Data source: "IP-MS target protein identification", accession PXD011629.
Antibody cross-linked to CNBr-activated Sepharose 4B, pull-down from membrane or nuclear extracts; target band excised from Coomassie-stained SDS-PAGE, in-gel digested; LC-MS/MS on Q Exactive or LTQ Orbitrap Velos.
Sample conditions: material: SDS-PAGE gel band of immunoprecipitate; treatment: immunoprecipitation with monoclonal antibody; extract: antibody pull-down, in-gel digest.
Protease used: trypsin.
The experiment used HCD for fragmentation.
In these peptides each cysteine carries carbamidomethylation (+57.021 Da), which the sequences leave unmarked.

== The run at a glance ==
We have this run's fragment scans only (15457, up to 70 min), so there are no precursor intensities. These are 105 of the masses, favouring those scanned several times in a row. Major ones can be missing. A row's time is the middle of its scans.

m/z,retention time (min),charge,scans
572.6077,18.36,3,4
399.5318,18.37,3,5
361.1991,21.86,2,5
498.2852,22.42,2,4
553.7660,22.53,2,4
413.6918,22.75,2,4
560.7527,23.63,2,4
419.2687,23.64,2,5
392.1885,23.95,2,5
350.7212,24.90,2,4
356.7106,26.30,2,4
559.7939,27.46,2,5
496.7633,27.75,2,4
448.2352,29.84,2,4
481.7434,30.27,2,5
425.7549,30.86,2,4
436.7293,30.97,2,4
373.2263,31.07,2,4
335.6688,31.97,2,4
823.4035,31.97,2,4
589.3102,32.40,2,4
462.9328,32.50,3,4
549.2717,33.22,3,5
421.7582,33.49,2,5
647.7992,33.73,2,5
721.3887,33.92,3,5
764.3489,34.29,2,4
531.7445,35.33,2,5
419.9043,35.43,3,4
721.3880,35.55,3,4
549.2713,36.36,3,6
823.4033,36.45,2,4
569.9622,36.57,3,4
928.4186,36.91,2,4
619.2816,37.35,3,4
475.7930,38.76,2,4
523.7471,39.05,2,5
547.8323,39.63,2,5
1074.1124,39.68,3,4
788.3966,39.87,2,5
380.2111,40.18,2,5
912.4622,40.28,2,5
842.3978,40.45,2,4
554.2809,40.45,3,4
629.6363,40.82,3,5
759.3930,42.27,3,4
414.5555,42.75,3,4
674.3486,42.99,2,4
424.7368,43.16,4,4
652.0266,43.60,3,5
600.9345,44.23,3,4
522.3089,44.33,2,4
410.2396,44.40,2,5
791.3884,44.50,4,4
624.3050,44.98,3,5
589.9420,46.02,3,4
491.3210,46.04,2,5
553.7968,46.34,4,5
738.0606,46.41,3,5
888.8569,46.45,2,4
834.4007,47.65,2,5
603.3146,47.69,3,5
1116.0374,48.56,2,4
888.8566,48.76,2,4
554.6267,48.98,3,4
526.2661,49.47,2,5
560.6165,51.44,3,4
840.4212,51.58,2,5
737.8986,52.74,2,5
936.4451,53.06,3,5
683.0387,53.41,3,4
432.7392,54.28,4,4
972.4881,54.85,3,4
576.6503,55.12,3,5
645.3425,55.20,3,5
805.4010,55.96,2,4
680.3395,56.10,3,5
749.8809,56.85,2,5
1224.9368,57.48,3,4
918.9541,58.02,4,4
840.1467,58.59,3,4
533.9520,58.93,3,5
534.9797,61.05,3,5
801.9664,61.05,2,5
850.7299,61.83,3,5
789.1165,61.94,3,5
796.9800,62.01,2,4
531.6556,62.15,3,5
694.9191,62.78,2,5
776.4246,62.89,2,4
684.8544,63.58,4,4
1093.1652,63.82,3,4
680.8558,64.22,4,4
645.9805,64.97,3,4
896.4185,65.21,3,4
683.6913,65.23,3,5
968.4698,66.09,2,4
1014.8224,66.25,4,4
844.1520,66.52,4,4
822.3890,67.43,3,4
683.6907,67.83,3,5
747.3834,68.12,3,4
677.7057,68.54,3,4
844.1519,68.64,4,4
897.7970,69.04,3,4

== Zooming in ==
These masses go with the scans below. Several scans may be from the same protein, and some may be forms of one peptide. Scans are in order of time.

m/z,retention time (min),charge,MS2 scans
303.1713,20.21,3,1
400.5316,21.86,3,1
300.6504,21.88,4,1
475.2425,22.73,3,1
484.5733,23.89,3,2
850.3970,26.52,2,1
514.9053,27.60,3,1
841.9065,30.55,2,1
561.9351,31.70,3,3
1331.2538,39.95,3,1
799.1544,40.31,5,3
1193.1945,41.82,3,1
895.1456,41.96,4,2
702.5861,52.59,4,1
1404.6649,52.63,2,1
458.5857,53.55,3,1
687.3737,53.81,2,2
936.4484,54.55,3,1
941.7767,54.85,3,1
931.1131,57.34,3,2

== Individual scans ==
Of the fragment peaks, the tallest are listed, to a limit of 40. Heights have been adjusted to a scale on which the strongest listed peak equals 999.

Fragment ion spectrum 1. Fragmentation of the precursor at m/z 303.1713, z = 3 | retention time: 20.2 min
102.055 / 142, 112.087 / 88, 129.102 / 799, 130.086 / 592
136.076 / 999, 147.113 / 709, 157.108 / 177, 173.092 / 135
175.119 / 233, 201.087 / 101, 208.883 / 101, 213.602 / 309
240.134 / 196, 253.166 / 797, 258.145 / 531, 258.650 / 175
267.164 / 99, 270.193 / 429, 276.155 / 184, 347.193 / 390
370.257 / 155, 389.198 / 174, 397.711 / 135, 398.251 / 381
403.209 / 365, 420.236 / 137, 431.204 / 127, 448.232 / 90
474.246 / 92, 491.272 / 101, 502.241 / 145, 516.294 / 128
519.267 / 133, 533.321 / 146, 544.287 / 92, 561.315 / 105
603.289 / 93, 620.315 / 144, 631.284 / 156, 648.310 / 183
Assignments: 136.076 -> imm. Y; 129.102 -> y1-H2O; 253.166 -> b2-NH3; 147.113 -> y1; 130.086 -> y1-NH3; 258.145 -> y2-H2O; 270.193 -> b2; 347.193 -> y3; 398.251 -> b3; 276.155 -> y2; 389.198 -> y6-NH3(2+); 370.257 -> a3; 533.321 -> a4; 102.055 -> imm. E; 173.092 -> AE-CO internal; 397.711 -> y6(2+); 519.267 -> RQYA internal; 561.315 -> b4; 201.087 -> AE internal; 544.287 -> b4-NH3; 448.232 -> RQY internal; 112.087 -> imm. R-NH3
Putative peptide: LRQYAEK
Conf.: 99%

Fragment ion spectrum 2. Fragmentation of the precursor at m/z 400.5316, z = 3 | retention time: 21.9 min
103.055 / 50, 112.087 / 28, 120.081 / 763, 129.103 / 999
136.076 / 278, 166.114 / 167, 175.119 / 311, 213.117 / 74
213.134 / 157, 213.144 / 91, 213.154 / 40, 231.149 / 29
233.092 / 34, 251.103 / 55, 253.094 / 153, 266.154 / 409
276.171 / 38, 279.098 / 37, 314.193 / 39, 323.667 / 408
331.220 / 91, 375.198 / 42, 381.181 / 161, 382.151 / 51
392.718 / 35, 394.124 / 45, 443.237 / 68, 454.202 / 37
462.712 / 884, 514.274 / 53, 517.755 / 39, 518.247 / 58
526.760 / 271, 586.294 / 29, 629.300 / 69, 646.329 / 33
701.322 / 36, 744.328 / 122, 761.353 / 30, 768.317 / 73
Assignments: 462.712 -> y7(2+); 120.081 -> imm. F; 266.154 -> y4(2+); 323.667 -> y5(2+); 175.119 -> y1; 136.076 -> imm. Y; 526.760 -> y8(2+); 166.114 -> y2(2+); 381.181 -> y6(2+); 744.328 -> y6-NH3; 331.220 -> y2; 629.300 -> y5-NH3; 443.237 -> y3-NH3; 518.247 -> y8-NH3(2+); 251.103 -> YD-CO internal; 514.274 -> y4-NH3; 394.124 -> YDD internal; 314.193 -> y2-NH3; 517.755 -> y8-H2O(2+); 276.171 -> b2; 454.202 -> y7-NH3(2+); 279.098 -> YD internal; 646.329 -> y5; 761.353 -> y6; 112.087 -> imm. R-NH3
Putative peptide: FKYDDAERR
Conf.: 99%

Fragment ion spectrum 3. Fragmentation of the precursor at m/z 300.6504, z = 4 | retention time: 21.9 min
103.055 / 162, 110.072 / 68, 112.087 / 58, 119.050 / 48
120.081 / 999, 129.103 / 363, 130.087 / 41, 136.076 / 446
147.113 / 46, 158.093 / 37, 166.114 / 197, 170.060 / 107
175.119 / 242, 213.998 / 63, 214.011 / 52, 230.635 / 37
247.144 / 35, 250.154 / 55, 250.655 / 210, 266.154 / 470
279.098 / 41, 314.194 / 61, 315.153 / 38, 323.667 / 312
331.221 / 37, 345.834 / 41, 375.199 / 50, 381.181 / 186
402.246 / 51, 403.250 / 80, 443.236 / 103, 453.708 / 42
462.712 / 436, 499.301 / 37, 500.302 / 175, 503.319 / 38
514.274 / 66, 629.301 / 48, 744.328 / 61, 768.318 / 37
The same neutral mass as scan 2, at another charge and at about the same time. Shared peaks include that scan's y1, y2, y2(2+), y4(2+), y5(2+), y6(2+) and y7(2+).
Assignments: 120.081 -> imm. F; 266.154 -> y4(2+); 136.076 -> imm. Y; 462.712 -> y7(2+); 323.667 -> y5(2+); 175.119 -> y1; 166.114 -> y2(2+); 381.181 -> y6(2+); 443.236 -> y3-NH3; 514.274 -> y4-NH3; 744.328 -> y6-NH3; 314.194 -> y2-NH3; 112.087 -> imm. R-NH3; 629.301 -> y5-NH3; 453.708 -> y7-H2O(2+); 279.098 -> YD internal; 315.153 -> y5-NH3(2+); 230.635 -> y3(2+); 331.221 -> y2; 158.093 -> y1-NH3
Putative peptide: FKYDDAERR
Conf.: 99%

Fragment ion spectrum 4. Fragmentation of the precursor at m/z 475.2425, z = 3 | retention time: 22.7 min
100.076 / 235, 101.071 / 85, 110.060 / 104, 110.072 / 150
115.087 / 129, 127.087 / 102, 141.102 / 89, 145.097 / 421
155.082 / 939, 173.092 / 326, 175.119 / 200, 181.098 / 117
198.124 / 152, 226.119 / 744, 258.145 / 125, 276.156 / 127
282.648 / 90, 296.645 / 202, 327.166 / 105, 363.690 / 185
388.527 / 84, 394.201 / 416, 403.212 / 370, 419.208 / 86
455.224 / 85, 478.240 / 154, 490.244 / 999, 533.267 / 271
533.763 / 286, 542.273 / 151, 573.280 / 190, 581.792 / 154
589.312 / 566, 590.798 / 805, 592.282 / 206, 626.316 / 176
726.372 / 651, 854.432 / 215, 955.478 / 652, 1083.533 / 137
Assignments: 490.244 -> y4; 155.082 -> b2-H2O; 590.798 -> y10(2+); 226.119 -> b3-H2O; 955.478 -> y8; 726.372 -> y6; 589.312 -> y5; 145.097 -> a2; 394.201 -> y10(3+); 403.212 -> y3; 173.092 -> b2; 533.763 -> y9-NH3(2+); 533.267 -> y9-H2O(2+); 854.432 -> y7; 592.282 -> PQTQH internal; 175.119 -> y1; 363.690 -> y6(2+); 626.316 -> y11(2+); 478.240 -> y8(2+); 581.792 -> y10-H2O(2+); 542.273 -> y9(2+); 110.072 -> imm. H; 1083.533 -> y9; 327.166 -> PQT internal; 419.208 -> y7-NH3(2+); 455.224 -> PQTQ internal; 101.071 -> imm. Q
Putative peptide: ATAPQTQHVSPMR
Conf.: 99%

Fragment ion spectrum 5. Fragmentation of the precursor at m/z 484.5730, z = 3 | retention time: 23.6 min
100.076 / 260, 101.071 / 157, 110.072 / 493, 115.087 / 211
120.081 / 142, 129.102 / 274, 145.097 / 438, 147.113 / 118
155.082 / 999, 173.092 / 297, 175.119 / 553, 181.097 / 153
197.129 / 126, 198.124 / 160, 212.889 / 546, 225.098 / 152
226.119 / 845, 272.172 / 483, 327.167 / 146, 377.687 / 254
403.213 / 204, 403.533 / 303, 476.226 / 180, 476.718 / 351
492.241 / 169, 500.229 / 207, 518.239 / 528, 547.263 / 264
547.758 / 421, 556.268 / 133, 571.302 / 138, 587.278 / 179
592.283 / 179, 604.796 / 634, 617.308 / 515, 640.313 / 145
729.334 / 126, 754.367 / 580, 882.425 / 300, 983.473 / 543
Relative to scan 4, the neutral mass is about 27.99 Da heavier. The peaks in common include scan 4's b2, y1 and y3. Moved by the same mass, divided by the ion's charge: scan 4's y4 to 518.239, y5 to 617.308, y6 to 754.367, y6(2+) to 377.687, y7 to 882.425.
Assignments: 155.082 -> b2-H2O; 226.119 -> b3-H2O; 604.796 -> y10(2+); 754.367 -> y6; 175.119 -> y1; 983.473 -> y8; 518.239 -> y4; 617.308 -> y5; 110.072 -> imm. H; 145.097 -> a2; 547.758 -> y9-NH3(2+); 403.533 -> y10(3+); 882.425 -> y7; 173.092 -> b2; 547.263 -> y9-H2O(2+); 377.687 -> y6(2+); 500.229 -> y4-H2O; 403.213 -> y3; 592.283 -> PQTQH internal; 492.241 -> y8(2+); 101.071 -> imm. Q; 327.167 -> PQT internal; 640.313 -> y11(2+); 556.268 -> y9(2+)
Putative peptide: ATAPQTQHVS[+27.9949]PMR
Conf.: 90%

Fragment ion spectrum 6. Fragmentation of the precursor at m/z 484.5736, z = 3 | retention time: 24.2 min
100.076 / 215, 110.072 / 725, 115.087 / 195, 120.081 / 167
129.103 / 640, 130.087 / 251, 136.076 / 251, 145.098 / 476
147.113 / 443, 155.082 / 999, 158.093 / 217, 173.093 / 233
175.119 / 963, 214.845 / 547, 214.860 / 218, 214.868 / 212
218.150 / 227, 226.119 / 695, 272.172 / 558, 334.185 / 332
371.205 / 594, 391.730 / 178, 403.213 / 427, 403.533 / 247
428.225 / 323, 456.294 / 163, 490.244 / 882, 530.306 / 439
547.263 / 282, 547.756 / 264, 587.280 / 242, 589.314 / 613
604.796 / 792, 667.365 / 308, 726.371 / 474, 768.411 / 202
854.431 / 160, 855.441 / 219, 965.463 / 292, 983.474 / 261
The same precursor as scan 5. A modification may sit on another residue here, which would move the fragments between the two sites. The peaks in common include scan 5's b2, y1, y3, y8, y10(2+) and y10(3+).
Assignments: 155.082 -> b2-H2O; 175.119 -> y1; 490.244 -> y4; 604.796 -> y10(2+); 110.072 -> imm. H; 226.119 -> b3-H2O; 589.314 -> y5; 145.098 -> a2; 726.371 -> y6; 403.213 -> y3; 965.463 -> y8-H2O; 547.263 -> y9-H2O(2+); 547.756 -> y9-NH3(2+); 983.474 -> y8; 403.533 -> y10(3+); 173.093 -> b2; 158.093 -> y1-NH3; 854.431 -> y7
Putative peptide: ATAPQT[+27.9949]QHVSPMR
Conf.: 90%

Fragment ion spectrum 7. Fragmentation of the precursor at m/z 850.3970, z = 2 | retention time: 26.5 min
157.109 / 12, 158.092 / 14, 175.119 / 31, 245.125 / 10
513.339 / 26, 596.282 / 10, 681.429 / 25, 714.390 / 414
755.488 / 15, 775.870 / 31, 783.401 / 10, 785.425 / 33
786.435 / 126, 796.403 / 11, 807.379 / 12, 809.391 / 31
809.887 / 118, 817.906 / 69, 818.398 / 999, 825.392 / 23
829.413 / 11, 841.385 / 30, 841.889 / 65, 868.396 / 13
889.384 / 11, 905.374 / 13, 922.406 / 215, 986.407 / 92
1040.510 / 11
Assignments: 818.398 -> precursor-CH4SO(2+); 714.390 -> y8; 922.406 -> b7-CH4SO; 986.407 -> b7; 841.889 -> precursor-NH3(2+); 175.119 -> y1; 841.385 -> precursor-H2O(2+); 158.092 -> y1-NH3; 157.109 -> y1-H2O; 807.379 -> b6-CH4SO; 829.413 -> y9; 1040.510 -> y11-CH4SO; 596.282 -> b4; 245.125 -> y2-NH3
Putative peptide: RFYEQM[+15.9949]N[+0.9840]GPVAGASR
Conf.: 90%

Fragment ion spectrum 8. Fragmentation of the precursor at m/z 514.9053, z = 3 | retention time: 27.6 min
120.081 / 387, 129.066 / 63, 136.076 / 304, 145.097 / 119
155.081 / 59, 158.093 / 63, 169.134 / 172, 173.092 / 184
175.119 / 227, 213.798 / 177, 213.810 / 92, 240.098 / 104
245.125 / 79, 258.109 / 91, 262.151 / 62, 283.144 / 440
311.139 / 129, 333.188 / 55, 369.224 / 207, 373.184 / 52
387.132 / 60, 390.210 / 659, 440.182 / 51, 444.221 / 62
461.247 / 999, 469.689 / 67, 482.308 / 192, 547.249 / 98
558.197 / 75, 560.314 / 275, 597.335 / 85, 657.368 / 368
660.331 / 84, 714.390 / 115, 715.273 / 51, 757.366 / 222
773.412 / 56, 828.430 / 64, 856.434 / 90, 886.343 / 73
Assignments: 461.247 -> y5; 390.210 -> y4; 283.144 -> a2; 120.081 -> imm. F; 657.368 -> y7; 136.076 -> imm. Y; 560.314 -> y6; 175.119 -> y1; 311.139 -> b2; 714.390 -> y8; 240.098 -> EQ-H2O internal; 258.109 -> EQ internal; 245.125 -> y2-NH3; 886.343 -> b7; 828.430 -> y9; 158.093 -> y1-NH3; 129.066 -> AG internal; 262.151 -> y2; 444.221 -> y5-NH3; 155.081 -> GP internal; 333.188 -> y3; 373.184 -> y4-NH3; 440.182 -> b3; 715.273 -> b5
Putative peptide: FYEQM[+15.9949]NGPVAGASR
Conf.: 99%
Looks chimeric with: TAVCDIPPR/2 at m/z 514.76, with 173.092 -> b2; 369.224 -> y3; 482.308 -> y4; 597.335 -> y5; 757.366 -> y6; 856.434 -> y7

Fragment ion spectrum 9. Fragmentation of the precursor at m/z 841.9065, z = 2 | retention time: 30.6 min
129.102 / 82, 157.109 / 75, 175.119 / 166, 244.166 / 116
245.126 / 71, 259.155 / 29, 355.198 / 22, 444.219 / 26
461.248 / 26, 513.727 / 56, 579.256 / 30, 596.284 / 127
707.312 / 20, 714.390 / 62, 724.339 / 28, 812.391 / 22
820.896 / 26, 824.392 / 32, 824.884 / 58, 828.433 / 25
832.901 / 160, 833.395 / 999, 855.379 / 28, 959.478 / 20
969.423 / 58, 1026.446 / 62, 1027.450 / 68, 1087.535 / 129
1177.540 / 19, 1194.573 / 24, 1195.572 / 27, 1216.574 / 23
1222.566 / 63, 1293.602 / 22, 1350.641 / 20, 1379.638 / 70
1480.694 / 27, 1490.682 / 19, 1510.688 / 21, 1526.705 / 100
Against scan 7, the neutral mass is about 16.98 Da lighter. Recurring here: that scan's b4, y1 and y8. Moved by the same mass: that scan's b7 to 969.423.
Assignments: 833.395 -> precursor-NH3(2+); 175.119 -> y1; 832.901 -> precursor-H2O(2+); 1087.535 -> y11; 596.284 -> b4; 1526.705 -> y14; 157.109 -> y1-H2O; 245.126 -> y2-NH3; 1379.638 -> y13; 1027.450 -> b8 iso1; 1222.566 -> b10; 714.390 -> y8; 1026.446 -> b8; 969.423 -> b7; 513.727 -> b8(2+); 579.256 -> b4-NH3; 724.339 -> b5; 855.379 -> b6; 1195.572 -> a10 iso1; 444.219 -> y5-NH3; 461.248 -> y5; 828.433 -> y9; 1194.573 -> a10; 1216.574 -> y12; 1293.602 -> b11; 707.312 -> b5-NH3; 959.478 -> y10; 1490.682 -> b14-H2O
Putative peptide: RFYEQMNGPVAGASR
Conf.: 99%

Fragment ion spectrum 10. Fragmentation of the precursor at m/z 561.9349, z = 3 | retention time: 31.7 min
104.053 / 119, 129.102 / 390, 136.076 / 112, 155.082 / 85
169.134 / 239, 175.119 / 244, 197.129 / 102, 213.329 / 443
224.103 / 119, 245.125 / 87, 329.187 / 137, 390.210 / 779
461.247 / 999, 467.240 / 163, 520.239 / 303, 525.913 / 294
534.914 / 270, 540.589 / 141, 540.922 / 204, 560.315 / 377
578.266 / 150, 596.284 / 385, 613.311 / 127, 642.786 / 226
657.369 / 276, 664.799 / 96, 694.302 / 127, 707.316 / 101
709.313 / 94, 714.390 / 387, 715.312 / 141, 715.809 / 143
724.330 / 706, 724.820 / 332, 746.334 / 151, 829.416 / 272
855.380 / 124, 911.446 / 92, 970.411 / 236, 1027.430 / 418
Against scan 9, this peptide measures about 0.98 Da heavier. The peaks in common include scan 9's b4, b6, y1, y5 and y8. Shifted by that mass: that scan's b7 to 970.411, b8 to 1027.430, y9 to 829.416.
Assignments: 461.247 -> y5; 390.210 -> y4; 1027.430 -> b8; 714.390 -> y8; 596.284 -> b4; 560.315 -> y6; 657.369 -> y7; 829.416 -> y9; 175.119 -> y1; 169.134 -> PV-CO internal; 970.411 -> b7; 467.240 -> b3; 746.334 -> b14-H2O(2+); 329.187 -> y7(2+); 855.380 -> b6; 104.053 -> imm. M; 136.076 -> imm. Y; 197.129 -> PV internal; 707.316 -> b5-NH3; 245.125 -> y2-NH3; 155.082 -> GP internal
Putative peptide: RFYEQMN[+0.9840]GPVAGASR
Conf.: 99%

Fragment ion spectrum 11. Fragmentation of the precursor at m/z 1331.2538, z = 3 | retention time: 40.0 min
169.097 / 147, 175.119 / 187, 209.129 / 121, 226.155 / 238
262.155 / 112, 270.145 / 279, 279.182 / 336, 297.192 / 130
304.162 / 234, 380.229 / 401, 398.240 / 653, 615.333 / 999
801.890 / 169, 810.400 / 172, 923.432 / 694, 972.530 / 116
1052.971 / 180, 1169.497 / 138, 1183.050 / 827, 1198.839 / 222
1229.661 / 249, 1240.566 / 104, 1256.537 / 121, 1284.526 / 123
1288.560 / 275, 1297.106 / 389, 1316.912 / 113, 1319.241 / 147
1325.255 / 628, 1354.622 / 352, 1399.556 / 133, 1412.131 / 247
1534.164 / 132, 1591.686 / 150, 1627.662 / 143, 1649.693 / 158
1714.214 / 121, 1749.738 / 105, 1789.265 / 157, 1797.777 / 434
Assignments: 615.333 -> y10(2+); 1183.050 -> y20(2+); 923.432 -> y15(2+); 398.240 -> b4; 1325.255 -> precursor-H2O(3+); 380.229 -> b4-H2O; 1297.106 -> y22(2+); 1354.622 -> y23(2+); 279.182 -> b3-H2O; 270.145 -> PAT internal; 1288.560 -> y34(3+); 1229.661 -> y10; 1412.131 -> y24(2+); 226.155 -> b2; 304.162 -> y2; 175.119 -> y1; 1052.971 -> y18(2+); 810.400 -> b8; 801.890 -> y13(2+); 1591.686 -> y27(2+); 169.097 -> PA internal; 1627.662 -> b15; 1169.497 -> b11; 1399.556 -> b13; 1534.164 -> y26(2+); 297.192 -> b3; 1284.526 -> b12; 209.129 -> b2-NH3; 972.530 -> y8; 1240.566 -> y21(2+)
Putative peptide: KPATPAEDDEDDDIDLFGSDNEEEDKEAAQLREER
Conf.: 99%

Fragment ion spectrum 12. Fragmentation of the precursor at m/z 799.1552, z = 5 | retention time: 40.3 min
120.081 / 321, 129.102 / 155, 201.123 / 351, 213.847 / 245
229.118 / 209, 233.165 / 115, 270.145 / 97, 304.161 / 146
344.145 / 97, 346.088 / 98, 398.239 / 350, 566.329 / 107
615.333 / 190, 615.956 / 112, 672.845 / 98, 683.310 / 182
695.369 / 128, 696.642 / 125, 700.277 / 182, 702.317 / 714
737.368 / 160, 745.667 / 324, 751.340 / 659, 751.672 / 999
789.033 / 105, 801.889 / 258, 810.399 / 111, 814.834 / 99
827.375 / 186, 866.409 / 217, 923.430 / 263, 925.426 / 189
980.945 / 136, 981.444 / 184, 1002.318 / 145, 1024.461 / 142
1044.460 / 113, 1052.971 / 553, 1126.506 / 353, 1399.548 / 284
The same neutral mass as scan 11, in a different charge state and at about the same time. Shared peaks include scan 11's b4, b8, b13, y2, y10(2+), y13(2+), y15(2+) and y18(2+).
Assignments: 751.672 -> y19(3+) iso1; 702.317 -> y18(3+); 751.340 -> y19(3+); 1052.971 -> y18(2+); 1126.506 -> y19(2+); 201.123 -> DI-CO internal; 398.239 -> b4; 120.081 -> imm. F; 1399.548 -> b13; 923.430 -> y15(2+); 801.889 -> y13(2+); 866.409 -> y14(2+); 229.118 -> DI internal; 615.333 -> y10(2+); 925.426 -> b9; 827.375 -> y21(3+); 981.444 -> y16(2+) iso1; 700.277 -> b13(2+); 683.310 -> y17(3+); 737.368 -> y12(2+); 304.161 -> y2; 1024.461 -> y17(2+); 980.945 -> y16(2+); 695.369 -> b7; 1044.460 -> y18-NH3(2+); 615.956 -> y15(3+); 810.399 -> b8; 566.329 -> b6; 789.033 -> y20(3+); 672.845 -> y11(2+); 346.088 -> DDD internal; 270.145 -> PAT internal; 344.145 -> DDI internal
Putative peptide: KPATPAEDDEDDDIDLFGSDNEEEDKEAAQLREER
Conf.: 99%

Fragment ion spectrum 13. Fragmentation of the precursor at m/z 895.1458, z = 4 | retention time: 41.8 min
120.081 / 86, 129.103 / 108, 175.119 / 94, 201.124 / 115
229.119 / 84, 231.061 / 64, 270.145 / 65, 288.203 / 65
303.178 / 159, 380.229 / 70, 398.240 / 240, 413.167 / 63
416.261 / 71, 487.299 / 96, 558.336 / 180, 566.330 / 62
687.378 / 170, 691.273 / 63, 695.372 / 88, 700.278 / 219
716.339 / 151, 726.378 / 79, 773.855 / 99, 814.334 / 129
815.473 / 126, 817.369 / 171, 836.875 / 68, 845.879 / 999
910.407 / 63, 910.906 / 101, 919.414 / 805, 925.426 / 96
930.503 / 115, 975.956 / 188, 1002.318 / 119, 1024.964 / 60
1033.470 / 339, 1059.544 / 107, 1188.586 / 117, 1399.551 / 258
Compared with scan 11, the neutral mass is about 414.19 Da lighter. The peaks in common include scan 11's b4, b13 and y1. Moved by the same mass, divided by the ion's charge: that scan's y8 to 558.336 (y5 here), y10 to 815.473 (y7 here), y15(2+) to 716.339 (y12(2+) here), y18(2+) to 845.879 (y15(2+) here), y20(2+) to 975.956 (y17(2+) here).
Assignments: 845.879 -> y15(2+); 919.414 -> y16(2+); 1033.470 -> y18(2+); 1399.551 -> b13; 398.240 -> b4; 700.278 -> b13(2+); 975.956 -> y17(2+); 558.336 -> y5; 817.369 -> y14(2+); 687.378 -> y6; 716.339 -> y12(2+); 814.334 -> b15(2+); 815.473 -> y7; 1188.586 -> y10; 201.124 -> DI-CO internal; 930.503 -> y8; 1059.544 -> y9; 910.906 -> y16-NH3(2+); 773.855 -> y13(2+); 487.299 -> y4; 925.426 -> b9; 175.119 -> y1; 695.372 -> b7; 120.081 -> imm. F; 229.119 -> DI internal; 416.261 -> y3; 380.229 -> b4-H2O; 836.875 -> y15-H2O(2+); 288.203 -> y2; 270.145 -> PAT internal; 231.061 -> DD internal; 691.273 -> b13-H2O(2+); 910.407 -> y16-H2O(2+); 413.167 -> PAED internal; 566.330 -> b6; 1024.964 -> y18-NH3(2+)
Putative peptide: KPATPAEDDEDDDIDLFGSDNEEEDKEAAQLR
Conf.: 99%

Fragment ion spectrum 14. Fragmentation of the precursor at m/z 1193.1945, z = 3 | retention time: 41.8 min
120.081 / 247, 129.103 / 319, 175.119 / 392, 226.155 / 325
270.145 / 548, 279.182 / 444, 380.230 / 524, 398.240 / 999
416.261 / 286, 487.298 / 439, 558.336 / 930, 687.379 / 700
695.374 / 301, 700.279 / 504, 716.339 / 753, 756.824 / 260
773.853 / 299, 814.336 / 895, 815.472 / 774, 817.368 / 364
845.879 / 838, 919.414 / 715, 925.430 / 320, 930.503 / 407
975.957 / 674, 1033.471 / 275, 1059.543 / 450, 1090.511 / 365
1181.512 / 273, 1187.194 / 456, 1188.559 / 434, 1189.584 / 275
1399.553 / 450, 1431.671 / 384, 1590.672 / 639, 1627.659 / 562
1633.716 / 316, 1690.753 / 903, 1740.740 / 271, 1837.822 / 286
Same neutral mass as scan 13, at another charge and at about the same time. The peaks in common include that scan's y9, y12(2+), y13(2+), y14(2+), y15(2+), y16(2+), y17(2+) and y18(2+).
Assignments: 398.240 -> b4; 558.336 -> y5; 1690.753 -> y15; 814.336 -> b15(2+); 845.879 -> y15(2+); 815.472 -> y7; 716.339 -> y12(2+); 919.414 -> y16(2+); 687.379 -> y6; 975.957 -> y17(2+); 1590.672 -> y28(2+); 1627.659 -> b15; 270.145 -> PAT internal; 380.230 -> b4-H2O; 700.279 -> b13(2+); 1187.194 -> precursor-H2O(3+); 1399.553 -> b13; 1059.543 -> y9; 279.182 -> b3-H2O; 487.298 -> y4; 930.503 -> y8; 175.119 -> y1; 1431.671 -> y12; 817.368 -> y14(2+); 226.155 -> b2; 925.430 -> b9; 695.374 -> b7; 773.853 -> y13(2+); 416.261 -> y3; 1837.822 -> y16; 1033.471 -> y18(2+); 1740.740 -> b16; 756.824 -> b14(2+); 120.081 -> imm. F
Putative peptide: KPATPAEDDEDDDIDLFGSDNEEEDKEAAQLR
Conf.: 99%

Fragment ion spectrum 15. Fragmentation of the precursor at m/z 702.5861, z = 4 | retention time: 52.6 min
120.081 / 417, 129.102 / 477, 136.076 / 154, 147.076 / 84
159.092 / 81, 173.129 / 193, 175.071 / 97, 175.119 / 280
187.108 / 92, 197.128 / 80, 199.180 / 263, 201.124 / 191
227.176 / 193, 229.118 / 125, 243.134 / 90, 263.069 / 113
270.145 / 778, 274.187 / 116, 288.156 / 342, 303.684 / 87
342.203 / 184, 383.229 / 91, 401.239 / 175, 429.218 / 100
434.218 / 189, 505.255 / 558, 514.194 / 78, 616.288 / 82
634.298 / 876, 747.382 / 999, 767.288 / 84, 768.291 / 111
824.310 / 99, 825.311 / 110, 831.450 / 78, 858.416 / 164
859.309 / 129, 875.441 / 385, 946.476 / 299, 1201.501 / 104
Assignments: 747.382 -> y6; 634.298 -> y5; 270.145 -> b3-H2O; 505.255 -> y4; 875.441 -> y7; 288.156 -> b3; 946.476 -> y8; 175.119 -> y1; 199.180 -> IL-CO internal; 173.129 -> SI-CO internal; 227.176 -> IL internal; 201.124 -> SI internal; 434.218 -> y3; 342.203 -> LLD internal; 401.239 -> b4; 858.416 -> y7-NH3; 229.118 -> LD internal; 274.187 -> y2; 263.069 -> DM[+15.9949] internal; 429.218 -> y7-H2O(2+); 175.071 -> b2; 383.229 -> b4-H2O; 243.134 -> LE internal; 147.076 -> a2; 616.288 -> y5-H2O; 159.092 -> imm. W; 514.194 -> PWDD internal
Putative peptide: SSILLDVKPWDDETDM[+15.9949]AQLEACVR
Conf.: 90%

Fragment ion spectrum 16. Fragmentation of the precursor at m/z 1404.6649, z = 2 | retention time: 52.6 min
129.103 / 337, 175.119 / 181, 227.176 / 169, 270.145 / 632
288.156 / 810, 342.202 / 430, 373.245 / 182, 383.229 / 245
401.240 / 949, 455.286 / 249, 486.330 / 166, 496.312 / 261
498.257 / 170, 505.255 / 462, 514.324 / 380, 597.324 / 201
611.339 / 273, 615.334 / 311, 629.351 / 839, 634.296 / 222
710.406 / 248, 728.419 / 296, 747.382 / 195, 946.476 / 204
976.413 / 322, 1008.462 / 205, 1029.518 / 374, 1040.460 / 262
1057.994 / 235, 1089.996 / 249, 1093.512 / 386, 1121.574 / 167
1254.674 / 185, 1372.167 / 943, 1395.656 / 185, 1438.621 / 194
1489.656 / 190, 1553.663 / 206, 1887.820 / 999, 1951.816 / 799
Assignments: 1887.820 -> y16-CH4SO; 401.240 -> b4; 1372.167 -> precursor-CH4SO(2+); 629.351 -> b6; 288.156 -> b3; 1951.816 -> y16; 270.145 -> b3-H2O; 505.255 -> y4; 342.202 -> LLD internal; 1093.512 -> y9; 514.324 -> b5; 1029.518 -> y9-CH4SO; 976.413 -> y16(2+); 728.419 -> b7; 611.339 -> b6-H2O; 1040.460 -> y17(2+); 496.312 -> b5-H2O; 455.286 -> ILLD internal; 1089.996 -> y18(2+); 710.406 -> b7-H2O; 383.229 -> b4-H2O; 1057.994 -> y18-CH4SO(2+); 634.296 -> y5; 1553.663 -> y13; 1008.462 -> y17-CH4SO(2+); 946.476 -> y8; 747.382 -> y6; 1438.621 -> y12; 1489.656 -> y13-CH4SO; 1395.656 -> precursor-NH3(2+); 1254.674 -> b11; 373.245 -> a4; 175.119 -> y1; 227.176 -> IL internal; 486.330 -> a5
Putative peptide: SSILLDVKPWDDETDM[+15.9949]AQLEACVR as its M+1 isotope
Conf.: 99%

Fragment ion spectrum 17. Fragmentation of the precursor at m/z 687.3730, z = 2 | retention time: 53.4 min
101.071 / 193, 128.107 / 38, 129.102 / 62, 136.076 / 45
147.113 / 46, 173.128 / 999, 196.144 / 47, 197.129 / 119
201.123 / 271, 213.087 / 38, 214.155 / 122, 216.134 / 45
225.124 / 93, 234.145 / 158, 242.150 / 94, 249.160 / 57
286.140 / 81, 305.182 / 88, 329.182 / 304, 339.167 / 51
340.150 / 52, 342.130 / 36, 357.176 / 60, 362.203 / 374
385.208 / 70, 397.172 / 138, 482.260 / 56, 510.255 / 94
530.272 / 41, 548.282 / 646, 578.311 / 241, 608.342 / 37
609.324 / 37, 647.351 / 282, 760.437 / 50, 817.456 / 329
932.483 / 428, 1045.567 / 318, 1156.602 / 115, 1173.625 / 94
Assignments: 173.128 -> a2; 548.282 -> y5; 932.483 -> y9; 362.203 -> y4; 817.456 -> y8; 1045.567 -> y10; 329.182 -> b3; 647.351 -> y6; 201.123 -> b2; 578.311 -> y11-H2O(2+); 101.071 -> imm. Q; 234.145 -> y2; 214.155 -> IQ-CO internal; 1156.602 -> y11-NH3; 242.150 -> IQ internal; 1173.625 -> y11; 305.182 -> y3; 286.140 -> LDG internal; 385.208 -> DGLV internal; 129.102 -> y1-H2O; 357.176 -> QLD internal; 760.437 -> y7; 147.113 -> y1; 216.134 -> y2-H2O; 530.272 -> y5-H2O
Putative peptide: SIQLDGLVWGASK
Conf.: 99%

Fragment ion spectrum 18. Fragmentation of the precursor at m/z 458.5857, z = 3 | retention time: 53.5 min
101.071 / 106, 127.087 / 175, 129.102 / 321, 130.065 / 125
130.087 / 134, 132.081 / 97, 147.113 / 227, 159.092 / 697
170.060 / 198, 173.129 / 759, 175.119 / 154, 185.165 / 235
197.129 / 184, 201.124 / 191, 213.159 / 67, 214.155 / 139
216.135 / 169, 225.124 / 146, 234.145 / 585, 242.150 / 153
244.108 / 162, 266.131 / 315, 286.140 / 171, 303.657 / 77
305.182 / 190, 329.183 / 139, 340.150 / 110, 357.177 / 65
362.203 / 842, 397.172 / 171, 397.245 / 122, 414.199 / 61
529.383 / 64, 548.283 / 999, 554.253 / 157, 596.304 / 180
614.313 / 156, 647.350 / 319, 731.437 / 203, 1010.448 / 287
Same neutral mass as scan 17, in a different charge state and at about the same time. Shared peaks include scan 17's b2, b3, y1, y2, y3, y4, y5 and y6.
Assignments: 548.283 -> y5; 362.203 -> y4; 173.129 -> a2; 159.092 -> imm. W; 234.145 -> y2; 129.102 -> y1-H2O; 647.350 -> y6; 266.131 -> y5-NH3(2+); 185.165 -> LV-CO internal; 147.113 -> y1; 201.124 -> b2; 305.182 -> y3; 596.304 -> b6-H2O; 286.140 -> LDG internal; 216.135 -> y2-H2O; 244.108 -> WG internal; 614.313 -> b6; 242.150 -> IQ internal; 329.183 -> b3; 214.155 -> IQ-CO internal; 130.087 -> y1-NH3; 101.071 -> imm. Q; 213.159 -> LV internal; 357.177 -> QLD internal; 414.199 -> QLDG internal
Putative peptide: SIQLDGLVWGASK
Conf.: 99%

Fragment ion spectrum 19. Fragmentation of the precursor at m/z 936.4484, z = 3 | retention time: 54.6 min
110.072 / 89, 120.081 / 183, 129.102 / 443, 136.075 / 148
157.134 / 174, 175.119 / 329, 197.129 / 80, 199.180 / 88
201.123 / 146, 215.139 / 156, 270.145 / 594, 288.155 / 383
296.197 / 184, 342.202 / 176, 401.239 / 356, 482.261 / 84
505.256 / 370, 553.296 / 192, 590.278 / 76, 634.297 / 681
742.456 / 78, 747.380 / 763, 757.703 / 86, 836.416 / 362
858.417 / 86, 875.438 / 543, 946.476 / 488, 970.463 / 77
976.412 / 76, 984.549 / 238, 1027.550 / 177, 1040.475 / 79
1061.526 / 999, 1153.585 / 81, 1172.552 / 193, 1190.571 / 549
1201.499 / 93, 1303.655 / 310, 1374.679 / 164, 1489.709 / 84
Same neutral mass as scan 15, at another charge, but 2 min later. Recurring here: that scan's b3, b4, y1, y4, y5, y6, y7 and y8.
Assignments: 747.380 -> y6; 634.297 -> y5; 270.145 -> b3-H2O; 875.438 -> y7; 946.476 -> y8; 288.155 -> b3; 505.256 -> y4; 401.239 -> b4; 175.119 -> y1; 342.202 -> LLD internal; 201.123 -> SI internal; 858.417 -> y7-NH3; 976.412 -> y16(2+)
Putative peptide: SSILLDVKPWDDETDM[+15.9949]AQLEACVR
Conf.: 90%

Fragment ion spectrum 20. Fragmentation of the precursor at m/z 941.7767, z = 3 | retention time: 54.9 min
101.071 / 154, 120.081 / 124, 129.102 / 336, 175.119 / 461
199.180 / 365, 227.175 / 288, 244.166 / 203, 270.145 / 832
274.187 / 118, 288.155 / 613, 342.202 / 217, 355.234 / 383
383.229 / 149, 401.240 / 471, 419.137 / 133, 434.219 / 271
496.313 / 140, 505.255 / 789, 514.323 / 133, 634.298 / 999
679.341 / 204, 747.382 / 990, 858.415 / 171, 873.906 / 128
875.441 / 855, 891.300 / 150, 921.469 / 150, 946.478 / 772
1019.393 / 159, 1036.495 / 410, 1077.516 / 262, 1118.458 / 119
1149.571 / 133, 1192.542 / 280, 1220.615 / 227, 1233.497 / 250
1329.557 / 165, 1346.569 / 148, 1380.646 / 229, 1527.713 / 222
Against scan 19, this peptide measures about 15.98 Da heavier. Shared peaks include that scan's b3, b4, y1, y4, y5, y6, y7 and y8.
Assignments: 634.298 -> y5; 747.382 -> y6; 875.441 -> y7; 270.145 -> b3-H2O; 505.255 -> y4; 946.478 -> y8; 288.155 -> b3; 401.240 -> b4; 175.119 -> y1; 199.180 -> IL-CO internal; 227.175 -> IL internal; 1192.542 -> y10; 434.219 -> y3; 1077.516 -> y9; 342.202 -> LLD internal; 858.415 -> y7-NH3; 101.071 -> imm. Q; 383.229 -> b4-H2O; 496.313 -> b5-H2O; 514.323 -> b5; 873.906 -> b15(2+); 274.187 -> y2
Putative peptide: SSILLDVKPW[+31.9898]DDETDMAQLEACVR
Conf.: 75%

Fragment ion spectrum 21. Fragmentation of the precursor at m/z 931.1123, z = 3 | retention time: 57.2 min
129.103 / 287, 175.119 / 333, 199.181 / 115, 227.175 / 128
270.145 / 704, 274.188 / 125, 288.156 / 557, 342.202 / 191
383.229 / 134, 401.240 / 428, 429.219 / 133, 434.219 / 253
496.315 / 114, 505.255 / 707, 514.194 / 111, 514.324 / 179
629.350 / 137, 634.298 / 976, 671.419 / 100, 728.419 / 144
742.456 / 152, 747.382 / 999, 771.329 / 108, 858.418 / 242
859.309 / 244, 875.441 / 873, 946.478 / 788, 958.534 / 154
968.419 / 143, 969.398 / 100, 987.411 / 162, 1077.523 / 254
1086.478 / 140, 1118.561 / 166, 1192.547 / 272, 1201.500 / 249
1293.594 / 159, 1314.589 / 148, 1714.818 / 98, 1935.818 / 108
Against scan 15, this peptide measures about 16.00 Da lighter. Recurring here: scan 15's y1, y2, y3, y4, y5, y6, y7 and y8.
Assignments: 747.382 -> y6; 634.298 -> y5; 875.441 -> y7; 946.478 -> y8; 505.255 -> y4; 270.145 -> b3-H2O; 288.156 -> b3; 401.240 -> b4; 175.119 -> y1; 1192.547 -> y10; 1077.523 -> y9; 434.219 -> y3; 858.418 -> y7-NH3; 342.202 -> LLD internal; 514.324 -> b5; 1293.594 -> y11; 728.419 -> b7; 968.419 -> y16(2+); 629.350 -> b6; 383.229 -> b4-H2O; 429.219 -> y7-H2O(2+); 227.175 -> IL internal; 274.188 -> y2; 199.181 -> IL-CO internal; 496.315 -> b5-H2O; 514.194 -> PWDD internal; 1935.818 -> y16; 1714.818 -> b15
Putative peptide: SSILLDVKPWDDETDMAQLEACVR
Conf.: 99%

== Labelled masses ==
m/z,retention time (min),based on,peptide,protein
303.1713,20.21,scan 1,LRQYAEK,EEF1D
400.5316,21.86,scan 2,FKYDDAERR,EEF1D
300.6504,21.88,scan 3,FKYDDAERR,EEF1D
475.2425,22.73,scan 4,ATAPQTQHVSPMR,EEF1D
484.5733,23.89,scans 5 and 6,ATAPQTQHVS[+27.9949]PMR,EEF1D
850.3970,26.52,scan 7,RFYEQM[+15.9949]N[+0.9840]GPVAGASR,EEF1D
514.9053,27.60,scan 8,FYEQM[+15.9949]NGPVAGASR,EEF1D
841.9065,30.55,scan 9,RFYEQMNGPVAGASR,EEF1D
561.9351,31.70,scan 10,RFYEQMN[+0.9840]GPVAGASR,EEF1D
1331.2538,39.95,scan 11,KPATPAEDDEDDDIDLFGSDNEEEDKEAAQLREER,EEF1D
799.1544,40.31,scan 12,KPATPAEDDEDDDIDLFGSDNEEEDKEAAQLREER,EEF1D
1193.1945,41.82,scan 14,KPATPAEDDEDDDIDLFGSDNEEEDKEAAQLR,EEF1D
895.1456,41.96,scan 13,KPATPAEDDEDDDIDLFGSDNEEEDKEAAQLR,EEF1D
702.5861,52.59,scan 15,SSILLDVKPWDDETDM[+15.9949]AQLEACVR,EEF1D
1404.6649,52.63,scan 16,SSILLDVKPWDDETDM[+15.9949]AQLEACVR as its M+1 isotope,EEF1D
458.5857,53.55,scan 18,SIQLDGLVWGASK,EEF1D
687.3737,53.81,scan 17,SIQLDGLVWGASK,EEF1D
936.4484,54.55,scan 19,SSILLDVKPWDDETDM[+15.9949]AQLEACVR,EEF1D
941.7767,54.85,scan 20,SSILLDVKPW[+31.9898]DDETDMAQLEACVR (uncertain),"EEF1D, if the peptide is right"
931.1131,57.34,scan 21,SSILLDVKPWDDETDMAQLEACVR,EEF1D

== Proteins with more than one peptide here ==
- Scans 1, 2, 3, 4, 5, 6, 7, 8, 9, 10, 11, 12, 13, 14, 15, 16, 17, 18, 19 and 21: 9 peptides of Elongation factor 1-delta (EEF1D, P29692, Homo sapiens). These scans cover residues 16-38, 124-136, 144-185 and 196-232 of its 281 residues. Scan 20 may belong here too.